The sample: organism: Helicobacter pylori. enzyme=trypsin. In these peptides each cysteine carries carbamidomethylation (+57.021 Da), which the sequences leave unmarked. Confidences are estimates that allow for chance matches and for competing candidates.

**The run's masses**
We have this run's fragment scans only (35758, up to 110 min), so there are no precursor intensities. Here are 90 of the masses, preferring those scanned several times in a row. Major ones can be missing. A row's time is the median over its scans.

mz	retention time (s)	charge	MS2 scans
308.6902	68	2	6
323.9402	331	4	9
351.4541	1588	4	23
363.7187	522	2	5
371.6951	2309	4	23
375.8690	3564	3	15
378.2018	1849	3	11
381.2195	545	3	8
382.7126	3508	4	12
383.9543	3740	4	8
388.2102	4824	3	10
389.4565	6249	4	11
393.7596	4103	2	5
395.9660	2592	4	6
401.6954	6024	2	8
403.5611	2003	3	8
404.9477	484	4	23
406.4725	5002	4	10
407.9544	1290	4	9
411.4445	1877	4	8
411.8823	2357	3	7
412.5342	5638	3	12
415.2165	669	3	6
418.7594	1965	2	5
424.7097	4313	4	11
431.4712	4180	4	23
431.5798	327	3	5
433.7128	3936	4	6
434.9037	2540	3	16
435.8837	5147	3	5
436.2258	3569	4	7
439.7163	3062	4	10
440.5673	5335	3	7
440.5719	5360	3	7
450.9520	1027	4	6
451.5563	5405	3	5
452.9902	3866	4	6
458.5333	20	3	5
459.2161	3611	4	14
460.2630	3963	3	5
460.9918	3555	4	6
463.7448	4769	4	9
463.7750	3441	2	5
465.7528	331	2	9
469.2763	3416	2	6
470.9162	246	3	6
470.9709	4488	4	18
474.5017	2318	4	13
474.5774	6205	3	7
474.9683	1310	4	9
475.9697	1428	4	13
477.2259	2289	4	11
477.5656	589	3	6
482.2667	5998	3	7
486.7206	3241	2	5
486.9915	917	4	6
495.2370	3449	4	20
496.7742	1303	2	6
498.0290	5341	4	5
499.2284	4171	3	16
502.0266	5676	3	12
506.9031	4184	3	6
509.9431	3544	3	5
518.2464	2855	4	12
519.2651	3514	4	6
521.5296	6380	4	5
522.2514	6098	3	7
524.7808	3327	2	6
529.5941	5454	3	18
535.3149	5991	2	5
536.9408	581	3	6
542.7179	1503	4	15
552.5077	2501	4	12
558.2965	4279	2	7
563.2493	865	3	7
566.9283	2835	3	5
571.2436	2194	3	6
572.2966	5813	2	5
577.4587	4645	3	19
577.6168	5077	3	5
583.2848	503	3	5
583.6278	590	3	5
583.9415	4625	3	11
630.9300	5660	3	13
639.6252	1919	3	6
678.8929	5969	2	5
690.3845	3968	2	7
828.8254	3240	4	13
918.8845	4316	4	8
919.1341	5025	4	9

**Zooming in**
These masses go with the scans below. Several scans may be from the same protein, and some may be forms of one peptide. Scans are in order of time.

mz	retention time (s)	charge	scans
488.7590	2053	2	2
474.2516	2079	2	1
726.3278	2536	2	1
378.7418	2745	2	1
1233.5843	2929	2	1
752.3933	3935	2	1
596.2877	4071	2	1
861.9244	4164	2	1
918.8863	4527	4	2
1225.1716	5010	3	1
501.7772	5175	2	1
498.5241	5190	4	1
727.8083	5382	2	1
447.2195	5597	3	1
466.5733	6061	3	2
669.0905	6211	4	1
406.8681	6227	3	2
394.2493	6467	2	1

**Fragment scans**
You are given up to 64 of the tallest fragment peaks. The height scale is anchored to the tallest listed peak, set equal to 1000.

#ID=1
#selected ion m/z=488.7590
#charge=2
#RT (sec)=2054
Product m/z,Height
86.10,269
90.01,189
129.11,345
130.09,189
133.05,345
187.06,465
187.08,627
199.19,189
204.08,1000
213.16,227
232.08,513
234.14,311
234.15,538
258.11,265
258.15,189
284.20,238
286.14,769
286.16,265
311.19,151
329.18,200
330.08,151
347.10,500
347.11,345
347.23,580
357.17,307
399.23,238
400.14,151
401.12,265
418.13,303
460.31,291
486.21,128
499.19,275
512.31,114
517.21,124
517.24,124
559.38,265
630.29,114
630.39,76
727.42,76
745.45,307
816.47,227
Annotated peaks:
  234.14 y2 +SK
  347.23 y3 +I
  460.31 y4 +I
  559.38 y5 +V
  630.39 y6 +A
  745.45 y7 +D
  816.47 y8 +A
  232.08 b2 +CA
  347.10 b3 +D
  418.13 b4 +A
  517.21 b5 +V
  630.29 b6 +I
  130.09 y1-NH3
  727.42 y7-H2O
  400.14 b4-H2O
  499.19 b5-H2O
  133.05 a1
  204.08 a2
  213.16 int. VI
  258.11 int. ADA
  284.20 int. AVI
  286.14 int. DAV
  357.17 int. ADAV
  86.10 L/I immonium
Hits:
  CADAVIISK [very high, 99%]

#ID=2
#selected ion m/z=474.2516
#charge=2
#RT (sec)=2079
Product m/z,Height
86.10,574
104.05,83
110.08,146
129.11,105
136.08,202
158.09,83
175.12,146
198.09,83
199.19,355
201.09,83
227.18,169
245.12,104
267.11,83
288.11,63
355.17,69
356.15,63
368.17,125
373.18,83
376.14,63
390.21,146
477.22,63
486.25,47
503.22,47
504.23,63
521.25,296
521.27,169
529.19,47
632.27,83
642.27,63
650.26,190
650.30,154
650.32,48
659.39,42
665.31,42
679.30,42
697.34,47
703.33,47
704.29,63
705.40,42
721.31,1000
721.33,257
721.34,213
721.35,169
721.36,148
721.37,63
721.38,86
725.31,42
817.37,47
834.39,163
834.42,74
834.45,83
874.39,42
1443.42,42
Annotated peaks:
  175.12 y1 +R
  390.21 y3 +QS
  521.25 y4 +M
  650.30 y5 +E
  721.33 y6 +A
  834.42 y7 +L
  227.18 b2 +IL
  158.09 y1-NH3
  245.12 y2-NH3
  373.18 y3-NH3
  504.23 y4-NH3
  632.27 y5-H2O
  703.33 y6-H2O
  704.29 y6-NH3
  817.37 y7-NH3
  199.19 a2
  104.05 M immonium
Hits:
  ILAEMQSR [very high, 99%]

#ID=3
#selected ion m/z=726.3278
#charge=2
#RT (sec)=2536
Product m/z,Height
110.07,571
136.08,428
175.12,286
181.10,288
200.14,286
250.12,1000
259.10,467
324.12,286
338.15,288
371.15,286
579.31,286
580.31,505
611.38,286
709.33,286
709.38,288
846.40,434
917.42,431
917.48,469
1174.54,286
Annotated peaks:
  175.12 y1 +R
  580.31 y4 +ELY
  709.33 y5 +E
  846.40 y6 +H
  917.42 y7 +A
  1174.54 y9 +QE
  250.12 a2
  110.07 H immonium
Hits:
  NYQEAHEELYR [very high, 99%]

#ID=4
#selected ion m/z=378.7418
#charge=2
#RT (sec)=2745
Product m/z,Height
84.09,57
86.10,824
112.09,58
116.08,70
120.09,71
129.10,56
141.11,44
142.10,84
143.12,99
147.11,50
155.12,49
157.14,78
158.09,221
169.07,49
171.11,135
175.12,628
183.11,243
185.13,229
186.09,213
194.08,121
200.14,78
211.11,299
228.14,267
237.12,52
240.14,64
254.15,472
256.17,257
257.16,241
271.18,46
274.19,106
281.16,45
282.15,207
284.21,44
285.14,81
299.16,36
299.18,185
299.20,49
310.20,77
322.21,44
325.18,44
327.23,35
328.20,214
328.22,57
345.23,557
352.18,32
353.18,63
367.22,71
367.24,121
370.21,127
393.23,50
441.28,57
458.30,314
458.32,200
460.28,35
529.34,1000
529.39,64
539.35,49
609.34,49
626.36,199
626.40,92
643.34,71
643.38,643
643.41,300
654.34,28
Annotated peaks:
  175.12 y1 +R
  274.19 y2 +V
  345.23 y3 +A
  458.30 y4 +L
  529.34 y5 +A
  643.38 y6 +N
  228.14 b2 +LN
  299.18 b3 +A
  158.09 y1-NH3
  257.16 y2-NH3
  328.20 y3-NH3
  441.28 y4-NH3
  626.36 y6-NH3
  211.11 b2-NH3
  281.16 b3-H2O
  282.15 b3-NH3
  200.14 a2
  271.18 a3
  143.12 int. AV-CO
  157.14 int. AL-CO
  171.11 int. AV
  185.13 int. AL
  186.09 int. NA
  256.17 int. ALA
  370.21 int. NALA
Hits:
  LNALAVR [very high, 99%]

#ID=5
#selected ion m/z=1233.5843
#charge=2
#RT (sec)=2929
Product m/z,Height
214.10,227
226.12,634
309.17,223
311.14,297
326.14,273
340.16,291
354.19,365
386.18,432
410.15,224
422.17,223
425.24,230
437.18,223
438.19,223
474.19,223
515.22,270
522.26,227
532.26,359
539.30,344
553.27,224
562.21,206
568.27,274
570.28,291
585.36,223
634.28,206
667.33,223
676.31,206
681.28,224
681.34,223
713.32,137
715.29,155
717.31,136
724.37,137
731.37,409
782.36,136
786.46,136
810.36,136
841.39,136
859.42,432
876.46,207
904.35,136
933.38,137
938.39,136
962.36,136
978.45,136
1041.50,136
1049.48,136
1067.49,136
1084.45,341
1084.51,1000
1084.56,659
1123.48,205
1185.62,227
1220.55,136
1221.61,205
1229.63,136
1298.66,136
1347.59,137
Annotated peaks:
  532.26 y4
  731.37 y6 +AQ
  859.42 y7 +Q
  1084.51 y9 +PQ
  1185.62 y10 +T
  1298.66 y11 +L
  876.46 y15 2+
  515.22 b5
  841.39 y7-H2O
  1067.49 y9-NH3
  340.16 int. PQN
  553.27 int. PQQAQ
  681.34 int. PQQAQQ
Hits:
  ANTNNVTPQNNLTPQQAQQEQK [high, 90%]

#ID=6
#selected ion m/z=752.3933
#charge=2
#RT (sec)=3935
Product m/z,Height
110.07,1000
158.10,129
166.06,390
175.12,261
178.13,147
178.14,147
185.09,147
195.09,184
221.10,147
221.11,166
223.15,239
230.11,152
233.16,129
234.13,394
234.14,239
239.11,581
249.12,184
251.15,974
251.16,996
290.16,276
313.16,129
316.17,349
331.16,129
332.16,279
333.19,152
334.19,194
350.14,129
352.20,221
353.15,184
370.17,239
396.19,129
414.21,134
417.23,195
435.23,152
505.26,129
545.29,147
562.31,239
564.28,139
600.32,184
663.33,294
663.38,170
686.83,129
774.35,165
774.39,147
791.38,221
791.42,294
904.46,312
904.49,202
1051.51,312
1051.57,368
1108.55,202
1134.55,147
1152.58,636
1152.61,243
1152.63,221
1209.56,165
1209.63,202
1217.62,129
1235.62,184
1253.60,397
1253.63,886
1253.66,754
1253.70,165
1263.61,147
Annotated peaks:
  175.12 y1 +R
  333.19 y3 +TG
  505.26 y5 +TA
  562.31 y6 +G
  663.33 y7 +T
  791.42 y8 +Q
  396.19 y8 2+
  904.49 y9 +I
  1051.57 y10 +F
  1152.61 y11 +T
  1253.66 y12 +T
  251.15 b2 +IH
  352.20 b3 +T
  600.32 b5 +TF
  316.17 y3-NH3
  774.39 y8-NH3
  1134.55 y11-H2O
  1235.62 y12-H2O
  686.83 y13-H2O 2+
  334.19 b3-H2O
  435.23 b4-H2O
  223.15 a2
  230.11 int. GTA
Hits:
  IHTTFIQTGTATGR [very high, 99%]

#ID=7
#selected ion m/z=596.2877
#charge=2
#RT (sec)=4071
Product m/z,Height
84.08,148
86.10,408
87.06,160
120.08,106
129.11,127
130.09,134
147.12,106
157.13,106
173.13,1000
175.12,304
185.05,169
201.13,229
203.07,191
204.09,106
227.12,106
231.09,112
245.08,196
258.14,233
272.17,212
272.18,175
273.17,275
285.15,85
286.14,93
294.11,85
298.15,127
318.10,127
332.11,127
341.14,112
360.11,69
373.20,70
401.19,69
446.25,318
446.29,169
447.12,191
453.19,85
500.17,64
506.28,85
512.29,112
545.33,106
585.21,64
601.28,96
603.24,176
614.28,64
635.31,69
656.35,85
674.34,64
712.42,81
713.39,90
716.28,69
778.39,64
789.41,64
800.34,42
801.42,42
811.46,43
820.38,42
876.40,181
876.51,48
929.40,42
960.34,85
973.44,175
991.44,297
Annotated peaks:
  446.25 y4
  545.33 y5 +V
  273.17 y5 2+
  789.41 y7 +DE
  876.40 y8 +S
  991.44 y9 +D
  201.13 b2 +SL
  130.09 y1-NH3
  258.14 y2-H2O
  656.35 y6-H2O
  973.44 y9-H2O
  298.15 b3-H2O
  173.13 a2
  286.14 int. EVG
  318.10 int. DSD
  332.11 int. SDE
  84.08 K-NH3 immonium
Hits:
  SLDSDEVGLEK [very high, 99%]

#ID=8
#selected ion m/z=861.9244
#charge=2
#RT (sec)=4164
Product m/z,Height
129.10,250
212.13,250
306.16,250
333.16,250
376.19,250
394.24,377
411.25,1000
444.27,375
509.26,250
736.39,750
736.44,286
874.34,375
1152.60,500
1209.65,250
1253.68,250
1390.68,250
Annotated peaks:
  411.25 y3 +HVR
  736.39 y6 +PID
  1152.60 y10
  1253.68 y11 +T
  1390.68 y12 +H
  333.16 b3 +FGQ
  874.34 b8
  509.26 y4-NH3
Hits:
  FGQHTSESIPIDHVR [high, 90%]

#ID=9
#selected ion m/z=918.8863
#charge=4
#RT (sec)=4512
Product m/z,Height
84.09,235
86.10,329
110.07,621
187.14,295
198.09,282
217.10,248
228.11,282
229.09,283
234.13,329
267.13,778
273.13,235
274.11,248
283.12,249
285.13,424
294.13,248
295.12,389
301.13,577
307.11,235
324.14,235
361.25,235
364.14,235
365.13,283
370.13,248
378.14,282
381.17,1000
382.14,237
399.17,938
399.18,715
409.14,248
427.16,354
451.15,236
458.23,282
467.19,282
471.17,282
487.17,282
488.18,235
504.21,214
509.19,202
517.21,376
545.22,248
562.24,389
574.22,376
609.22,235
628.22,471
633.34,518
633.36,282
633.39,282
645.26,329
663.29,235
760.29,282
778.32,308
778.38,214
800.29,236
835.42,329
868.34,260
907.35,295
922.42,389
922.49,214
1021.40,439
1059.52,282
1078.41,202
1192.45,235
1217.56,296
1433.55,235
Annotated peaks:
  361.25 y3 +TLK
  633.36 y6 +GTN
  835.42 y8 +SN(deam)
  922.42 y9 +S
  1059.52 y10 +H
  1217.56 y12 +GT
  399.18 b3 +NFH
  562.24 b4 +Y
  663.29 b5 +T
  778.32 b6 +D
  907.35 b7 +E
  1021.40 b8 +N
  1078.41 b9 +G
  1192.45 b10 +N
  381.17 b3-H2O
  382.14 b3-NH3
  545.22 b4-NH3
  645.26 b5-H2O
  760.29 b6-H2O
  1433.55 b13-H2O
  234.13 a2
  229.09 int. GNG
  427.16 int. HSSN(deam)
  509.19 int. YTDE
  517.21 int. HYTD
  110.07 H immonium
Hits:
  NFHYTDENGNGTTINCGGSTNSNGTHSSN(deam)GTNTLK [moderate, 80%]

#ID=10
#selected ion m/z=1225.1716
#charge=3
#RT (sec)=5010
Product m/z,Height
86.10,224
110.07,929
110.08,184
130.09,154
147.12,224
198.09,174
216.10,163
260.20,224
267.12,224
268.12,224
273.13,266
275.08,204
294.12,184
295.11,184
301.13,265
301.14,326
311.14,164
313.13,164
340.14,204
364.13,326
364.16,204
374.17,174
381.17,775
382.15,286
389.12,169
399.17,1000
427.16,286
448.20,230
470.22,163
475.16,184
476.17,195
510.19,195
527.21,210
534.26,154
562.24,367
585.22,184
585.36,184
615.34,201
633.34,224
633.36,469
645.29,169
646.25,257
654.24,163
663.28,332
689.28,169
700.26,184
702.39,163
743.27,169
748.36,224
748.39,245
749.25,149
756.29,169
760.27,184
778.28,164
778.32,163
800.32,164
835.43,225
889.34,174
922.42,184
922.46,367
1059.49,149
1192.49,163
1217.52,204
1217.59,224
Annotated peaks:
  147.12 y1 +K
  260.20 y2 +L
  633.36 y6
  748.39 y7 +N(deam)
  835.43 y8 +S
  922.46 y9 +S
  1059.49 y10 +H
  1217.59 y12 +GT
  399.17 b3 +NFH
  562.24 b4 +Y
  663.28 b5 +T
  778.32 b6 +D
  1192.49 b10
  130.09 y1-NH3
  615.34 y6-H2O
  381.17 b3-H2O
  382.15 b3-NH3
  645.29 b5-H2O
  646.25 b5-NH3
  889.34 b7-H2O
  534.26 a4
  374.17 int. NGTT
  389.12 int. NCGG
  427.16 int. HSSN(deam)
  448.20 int. FHY
  86.10 L/I immonium
  110.07 H immonium
Hits:
  NFHYTDENGNGTTINCGGSTNSDGTHSSN(deam)GTNTLK [high, 90%]

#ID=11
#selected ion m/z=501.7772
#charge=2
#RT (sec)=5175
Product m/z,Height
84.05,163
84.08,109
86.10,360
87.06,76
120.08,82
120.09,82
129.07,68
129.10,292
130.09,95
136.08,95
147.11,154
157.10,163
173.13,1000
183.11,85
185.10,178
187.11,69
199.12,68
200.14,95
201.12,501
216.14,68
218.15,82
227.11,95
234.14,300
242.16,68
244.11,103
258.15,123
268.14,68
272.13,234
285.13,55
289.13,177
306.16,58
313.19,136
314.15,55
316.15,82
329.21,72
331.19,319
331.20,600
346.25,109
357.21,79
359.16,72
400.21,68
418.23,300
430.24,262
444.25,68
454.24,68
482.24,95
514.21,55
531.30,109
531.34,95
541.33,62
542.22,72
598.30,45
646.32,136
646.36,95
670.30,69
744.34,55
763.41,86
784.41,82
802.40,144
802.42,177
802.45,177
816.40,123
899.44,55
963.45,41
Annotated peaks:
  147.11 y1 +K
  234.14 y2 +S
  331.19 y3 +P
  418.23 y4 +S
  531.30 y5 +L
  646.32 y6 +D
  802.42 y8 +GV
  201.12 b2 +SL
  258.15 b3 +G
  357.21 b4 +V
  129.10 y1-H2O
  130.09 y1-NH3
  216.14 y2-H2O
  313.19 y3-H2O
  400.21 y4-H2O
  784.41 y8-H2O
  183.11 b2-H2O
  454.24 b5-H2O
  173.13 a2
  329.21 a4
Hits:
  SLGVDLSPSK [very high, 99%]

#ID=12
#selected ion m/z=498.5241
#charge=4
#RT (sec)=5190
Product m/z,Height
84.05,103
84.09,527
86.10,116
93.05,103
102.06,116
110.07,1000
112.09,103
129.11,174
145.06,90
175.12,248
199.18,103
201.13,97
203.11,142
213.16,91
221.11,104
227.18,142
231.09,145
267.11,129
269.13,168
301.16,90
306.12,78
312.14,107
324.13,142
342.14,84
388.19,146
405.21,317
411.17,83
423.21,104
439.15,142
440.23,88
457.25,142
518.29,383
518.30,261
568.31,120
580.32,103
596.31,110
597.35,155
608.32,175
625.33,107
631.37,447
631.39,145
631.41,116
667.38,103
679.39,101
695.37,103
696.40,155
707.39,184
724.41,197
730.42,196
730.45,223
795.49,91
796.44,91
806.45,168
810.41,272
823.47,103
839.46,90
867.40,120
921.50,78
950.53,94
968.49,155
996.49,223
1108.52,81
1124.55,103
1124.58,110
Annotated peaks:
  175.12 y1 +R
  405.21 y3 +TE
  203.11 y3 2+
  518.29 y4 +I
  631.37 y5 +I
  730.45 y6 +V
  301.16 b3 +KGD
  457.25 b4 +R
  625.33 b6 +PA
  724.41 b7 +V
  823.47 b8 +V
  1124.58 b11 +N(deam)GE
  388.19 y3-NH3
  440.23 b4-NH3
  608.32 b6-NH3
  707.39 b7-NH3
  806.45 b8-NH3
  921.50 b9-NH3
  597.35 a6
  795.49 a8
  199.18 int. II-CO
  213.16 int. VI
  227.18 int. II
  231.09 int. TE
  267.11 int. EH
  306.12 int. GEH-H2O
  324.13 int. GEH
  439.15 int. N(deam)GEH
  110.07 H immonium
  112.09 R-NH3 immonium
Hits:
  KGDRPAVVN(deam)GEHVIITER [low, 55%]
  KGDRPAVVNGEHVIITER as its M+1 isotope [low, 40%]

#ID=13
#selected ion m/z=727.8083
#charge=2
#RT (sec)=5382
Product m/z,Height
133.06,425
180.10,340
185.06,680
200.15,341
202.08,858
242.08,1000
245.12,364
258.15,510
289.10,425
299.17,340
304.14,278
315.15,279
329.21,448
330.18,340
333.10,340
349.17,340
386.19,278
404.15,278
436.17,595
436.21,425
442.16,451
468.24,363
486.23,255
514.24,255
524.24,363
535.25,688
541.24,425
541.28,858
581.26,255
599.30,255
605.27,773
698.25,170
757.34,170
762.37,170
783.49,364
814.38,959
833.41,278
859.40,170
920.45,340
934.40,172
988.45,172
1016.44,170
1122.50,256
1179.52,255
Annotated peaks:
  436.17 y3 +CEK
  535.25 y4 +V
  762.37 y6 +NL
  833.41 y7 +A
  920.45 y8 +S
  1122.50 y10 +AM
  1179.52 y11 +G
  333.10 b3 +DCG
  258.15 y2-H2O
  581.26 y11-H2O 2+
  299.17 int. ANL
  404.15 int. MSAN
Hits:
  DCGAMSANLVCEK [very high, 99%]

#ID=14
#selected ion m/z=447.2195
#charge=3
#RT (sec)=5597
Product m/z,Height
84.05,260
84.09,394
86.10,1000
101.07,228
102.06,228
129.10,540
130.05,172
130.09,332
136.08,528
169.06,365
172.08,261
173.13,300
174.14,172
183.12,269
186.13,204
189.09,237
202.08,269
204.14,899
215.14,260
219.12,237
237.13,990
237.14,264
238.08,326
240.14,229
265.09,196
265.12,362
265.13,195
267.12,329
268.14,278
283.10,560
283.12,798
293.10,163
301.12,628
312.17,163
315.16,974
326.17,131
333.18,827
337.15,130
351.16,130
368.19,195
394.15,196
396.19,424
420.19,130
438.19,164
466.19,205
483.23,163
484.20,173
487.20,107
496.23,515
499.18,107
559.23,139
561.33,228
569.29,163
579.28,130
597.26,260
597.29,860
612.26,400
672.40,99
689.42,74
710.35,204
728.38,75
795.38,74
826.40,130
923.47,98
Annotated peaks:
  204.14 y2 +GK
  333.18 y3 +E
  496.23 y4 +Y
  597.29 y5 +T
  710.35 y6 +I
  301.12 b3 +EGN
  129.10 y1-H2O
  130.09 y1-NH3
  315.16 y3-H2O
  579.28 y5-H2O
  169.06 b2-H2O
  283.10 b3-H2O
  396.19 b4-H2O
  483.23 b5-H2O
  484.20 b5-NH3
  612.26 b6-H2O
  826.40 b8-H2O
  102.06 a1
  215.14 int. IT
  237.13 int. TY-CO
  265.12 int. TY
  84.05 E-H2O immonium
  136.08 Y immonium
Hits:
  EGNLSEITYEGK [very high, 99%]

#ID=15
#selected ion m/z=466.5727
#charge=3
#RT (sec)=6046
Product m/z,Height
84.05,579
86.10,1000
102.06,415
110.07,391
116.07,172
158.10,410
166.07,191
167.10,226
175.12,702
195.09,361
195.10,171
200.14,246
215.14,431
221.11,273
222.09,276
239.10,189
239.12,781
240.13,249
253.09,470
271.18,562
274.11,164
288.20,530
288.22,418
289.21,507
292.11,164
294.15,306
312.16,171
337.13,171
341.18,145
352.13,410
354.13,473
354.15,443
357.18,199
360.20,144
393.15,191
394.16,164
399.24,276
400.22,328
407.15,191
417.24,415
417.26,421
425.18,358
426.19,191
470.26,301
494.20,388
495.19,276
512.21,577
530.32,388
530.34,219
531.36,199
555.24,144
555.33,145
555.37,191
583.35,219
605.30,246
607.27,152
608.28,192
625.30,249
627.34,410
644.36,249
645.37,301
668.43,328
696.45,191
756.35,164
Annotated peaks:
  175.12 y1 +R
  288.20 y2 +I
  417.24 y3 +E
  530.32 y4 +I
  644.36 y5 +N
  239.12 b2 +TH
  354.15 b3 +D
  425.18 b4 +A
  512.21 b5 +S
  625.30 b6 +L
  158.10 y1-NH3
  271.18 y2-NH3
  399.24 y3-H2O
  400.22 y3-NH3
  627.34 y5-NH3
  221.11 b2-H2O
  494.20 b5-H2O
  607.27 b6-H2O
  426.19 b8-NH3 2+
  274.11 int. DAS
  357.18 int. LEN
  470.26 int. LENI
  240.13 b2 13C
Hits:
  THDASLENIEIR [very high, 99%]

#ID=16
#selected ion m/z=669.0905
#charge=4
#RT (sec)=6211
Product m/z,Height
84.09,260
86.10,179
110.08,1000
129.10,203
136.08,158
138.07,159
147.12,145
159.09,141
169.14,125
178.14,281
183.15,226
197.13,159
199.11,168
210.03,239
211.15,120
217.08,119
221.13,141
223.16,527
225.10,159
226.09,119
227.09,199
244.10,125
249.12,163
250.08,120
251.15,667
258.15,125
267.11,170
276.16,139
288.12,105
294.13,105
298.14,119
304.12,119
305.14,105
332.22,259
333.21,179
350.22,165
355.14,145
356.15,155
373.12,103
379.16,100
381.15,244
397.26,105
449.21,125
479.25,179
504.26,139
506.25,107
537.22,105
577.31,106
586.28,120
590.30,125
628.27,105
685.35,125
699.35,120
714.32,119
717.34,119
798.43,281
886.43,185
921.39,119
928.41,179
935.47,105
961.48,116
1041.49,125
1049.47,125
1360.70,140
Annotated peaks:
  147.12 y1 +K
  397.26 y3 +HL
  251.15 b2 +HL
  350.22 b3 +V
  479.25 b4 +E
  699.35 b6 +YG
  798.43 b7 +V
  935.47 b8 +H
  129.10 y1-H2O
  590.30 y11-H2O 2+
  332.22 b3-H2O
  1360.70 b12-H2O
  110.08 a1
  223.16 a2
  381.15 int. HQD
  449.21 int. VEYG
Hits:
  HLVEYGVHQDVTPIATNTDGQHLK as its M+1 isotope [low, 60%]
  HLVEYGVHQDVTPIATN(deam)TDGQHLK [very low, 10%]
  HLVEYGVHQDVTPIATNTDGQ(deam)HLK [very low, 5%]

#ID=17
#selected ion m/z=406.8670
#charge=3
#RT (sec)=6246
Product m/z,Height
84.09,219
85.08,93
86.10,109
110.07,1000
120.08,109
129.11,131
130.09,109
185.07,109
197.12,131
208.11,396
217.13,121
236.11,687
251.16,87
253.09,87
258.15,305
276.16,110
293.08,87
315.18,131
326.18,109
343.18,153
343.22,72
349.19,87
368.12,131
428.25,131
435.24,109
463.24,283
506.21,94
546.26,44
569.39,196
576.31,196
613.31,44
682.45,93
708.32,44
Annotated peaks: no assignments
Hits: no peptide assigned

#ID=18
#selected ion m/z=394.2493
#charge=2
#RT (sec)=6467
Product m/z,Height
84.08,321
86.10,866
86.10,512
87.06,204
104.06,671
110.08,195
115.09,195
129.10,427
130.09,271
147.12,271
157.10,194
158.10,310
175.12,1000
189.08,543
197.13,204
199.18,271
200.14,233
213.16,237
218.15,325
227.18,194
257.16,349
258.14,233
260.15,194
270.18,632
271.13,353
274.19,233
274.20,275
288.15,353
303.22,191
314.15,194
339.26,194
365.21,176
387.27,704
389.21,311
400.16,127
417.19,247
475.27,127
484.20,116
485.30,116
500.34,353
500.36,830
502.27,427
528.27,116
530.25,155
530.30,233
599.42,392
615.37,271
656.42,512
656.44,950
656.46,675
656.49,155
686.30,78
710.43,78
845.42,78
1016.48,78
Annotated peaks:
  175.12 y1 +R
  274.19 y2 +V
  387.27 y3 +I
  500.36 y4 +L
  599.42 y5 +V
  656.44 y6 +G
  189.08 b2 +MG
  288.15 b3 +V
  158.10 y1-NH3
  257.16 y2-NH3
  104.06 a1
  260.15 a3
  270.18 int. GVL
  86.10 L/I immonium
Hits:
  MGVLIVR [very high, 99%]

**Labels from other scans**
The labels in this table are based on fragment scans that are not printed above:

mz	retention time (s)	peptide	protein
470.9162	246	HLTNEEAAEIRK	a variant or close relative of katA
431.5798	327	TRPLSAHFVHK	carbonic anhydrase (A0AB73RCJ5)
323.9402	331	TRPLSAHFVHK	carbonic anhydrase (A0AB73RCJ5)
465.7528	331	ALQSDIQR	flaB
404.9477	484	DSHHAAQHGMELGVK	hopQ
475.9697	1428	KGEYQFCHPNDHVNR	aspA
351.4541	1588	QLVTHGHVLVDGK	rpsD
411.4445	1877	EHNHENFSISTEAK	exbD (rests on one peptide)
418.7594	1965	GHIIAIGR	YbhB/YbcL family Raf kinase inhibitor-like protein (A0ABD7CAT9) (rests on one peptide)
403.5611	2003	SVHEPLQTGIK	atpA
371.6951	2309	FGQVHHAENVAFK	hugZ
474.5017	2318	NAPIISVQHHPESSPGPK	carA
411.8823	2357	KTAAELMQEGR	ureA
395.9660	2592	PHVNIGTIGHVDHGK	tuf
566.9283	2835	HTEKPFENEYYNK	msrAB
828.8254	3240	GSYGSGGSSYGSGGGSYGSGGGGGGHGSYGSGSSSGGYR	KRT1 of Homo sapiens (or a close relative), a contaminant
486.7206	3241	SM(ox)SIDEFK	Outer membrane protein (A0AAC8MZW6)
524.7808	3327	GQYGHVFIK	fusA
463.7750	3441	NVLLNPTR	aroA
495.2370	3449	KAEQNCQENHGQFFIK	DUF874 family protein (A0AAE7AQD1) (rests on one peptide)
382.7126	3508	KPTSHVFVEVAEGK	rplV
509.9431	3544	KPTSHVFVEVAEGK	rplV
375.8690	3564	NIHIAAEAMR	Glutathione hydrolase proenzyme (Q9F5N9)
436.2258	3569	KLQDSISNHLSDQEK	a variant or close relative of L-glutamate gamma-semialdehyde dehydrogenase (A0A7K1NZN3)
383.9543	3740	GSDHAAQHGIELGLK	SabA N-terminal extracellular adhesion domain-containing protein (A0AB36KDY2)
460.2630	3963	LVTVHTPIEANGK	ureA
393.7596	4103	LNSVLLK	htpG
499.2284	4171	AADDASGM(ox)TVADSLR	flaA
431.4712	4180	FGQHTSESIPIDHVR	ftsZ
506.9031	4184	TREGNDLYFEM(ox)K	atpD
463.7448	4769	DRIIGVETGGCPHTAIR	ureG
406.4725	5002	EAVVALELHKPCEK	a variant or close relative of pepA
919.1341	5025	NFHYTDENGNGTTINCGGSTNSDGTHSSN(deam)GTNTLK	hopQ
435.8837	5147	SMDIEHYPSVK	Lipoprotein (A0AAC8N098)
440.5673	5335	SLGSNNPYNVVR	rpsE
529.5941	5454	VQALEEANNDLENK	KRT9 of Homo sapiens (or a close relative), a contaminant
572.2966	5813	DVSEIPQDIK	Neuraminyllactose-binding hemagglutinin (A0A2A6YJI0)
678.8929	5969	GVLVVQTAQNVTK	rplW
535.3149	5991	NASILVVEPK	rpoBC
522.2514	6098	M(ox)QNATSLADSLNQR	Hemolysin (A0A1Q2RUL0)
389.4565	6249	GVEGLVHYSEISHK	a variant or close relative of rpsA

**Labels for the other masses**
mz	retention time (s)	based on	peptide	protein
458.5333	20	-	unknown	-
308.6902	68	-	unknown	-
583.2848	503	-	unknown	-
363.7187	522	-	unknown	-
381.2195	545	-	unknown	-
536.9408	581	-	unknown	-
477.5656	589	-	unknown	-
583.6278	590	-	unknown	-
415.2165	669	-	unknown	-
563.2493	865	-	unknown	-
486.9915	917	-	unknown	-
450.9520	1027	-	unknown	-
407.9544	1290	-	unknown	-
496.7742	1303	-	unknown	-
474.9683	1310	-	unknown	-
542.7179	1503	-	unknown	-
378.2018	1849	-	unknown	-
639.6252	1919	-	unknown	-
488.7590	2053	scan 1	CADAVIISK	hypB
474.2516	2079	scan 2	ILAEMQSR	HAD-IA family hydrolase (A0ABD7CCS7)
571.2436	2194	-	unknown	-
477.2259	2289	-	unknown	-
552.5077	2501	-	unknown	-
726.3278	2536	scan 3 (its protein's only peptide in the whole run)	NYQEAHEELYR	Outer membrane protein (A0A7K1NZK9) (rests on one peptide)
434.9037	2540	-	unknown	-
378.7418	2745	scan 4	LNALAVR	hemL
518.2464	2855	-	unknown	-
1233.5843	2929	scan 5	ANTNNVTPQNNLTPQQAQQEQK	Outer membrane protein (A0AB74KK80)
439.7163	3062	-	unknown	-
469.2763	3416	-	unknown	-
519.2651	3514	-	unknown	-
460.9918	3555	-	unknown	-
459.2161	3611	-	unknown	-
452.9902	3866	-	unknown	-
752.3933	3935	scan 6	IHTTFIQTGTATGR	polA
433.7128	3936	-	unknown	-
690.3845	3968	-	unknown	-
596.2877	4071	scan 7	SLDSDEVGLEK	a variant or close relative of Copper-transporting ATPase (A0AB37UYQ6)
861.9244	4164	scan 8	FGQHTSESIPIDHVR	ftsZ
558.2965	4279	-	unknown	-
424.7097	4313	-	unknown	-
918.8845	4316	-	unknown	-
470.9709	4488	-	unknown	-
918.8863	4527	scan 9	NFHYTDENGNGTTINCGGSTNSNGTHSSN(deam)GTNTLK (uncertain)	a variant or close relative of hopQ, if the peptide is right
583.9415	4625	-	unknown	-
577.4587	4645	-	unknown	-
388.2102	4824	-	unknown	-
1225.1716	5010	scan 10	NFHYTDENGNGTTINCGGSTNSDGTHSSN(deam)GTNTLK	hopQ
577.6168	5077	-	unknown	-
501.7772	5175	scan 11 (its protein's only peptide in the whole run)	SLGVDLSPSK	HP_0117 (or a close relative) (rests on one peptide)
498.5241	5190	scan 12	KGDRPAVVN(deam)GEHVIITER (uncertain)	frdA
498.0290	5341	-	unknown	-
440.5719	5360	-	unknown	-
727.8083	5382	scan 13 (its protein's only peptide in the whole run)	DCGAMSANLVCEK	amiC (rests on one peptide)
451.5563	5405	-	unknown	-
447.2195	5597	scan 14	EGNLSEITYEGK	HP_0162 (or a close relative)
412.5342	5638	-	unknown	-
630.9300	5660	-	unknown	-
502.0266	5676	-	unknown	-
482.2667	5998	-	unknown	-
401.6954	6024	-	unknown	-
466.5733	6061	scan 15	THDASLENIEIR	fliY
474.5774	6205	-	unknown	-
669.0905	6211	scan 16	HLVEYGVHQDVTPIATNTDGQHLK as its M+1 isotope (uncertain)	ftsZ, if the peptide is right
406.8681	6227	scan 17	unknown	-
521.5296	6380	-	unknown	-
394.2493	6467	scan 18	MGVLIVR	a variant or close relative of ansB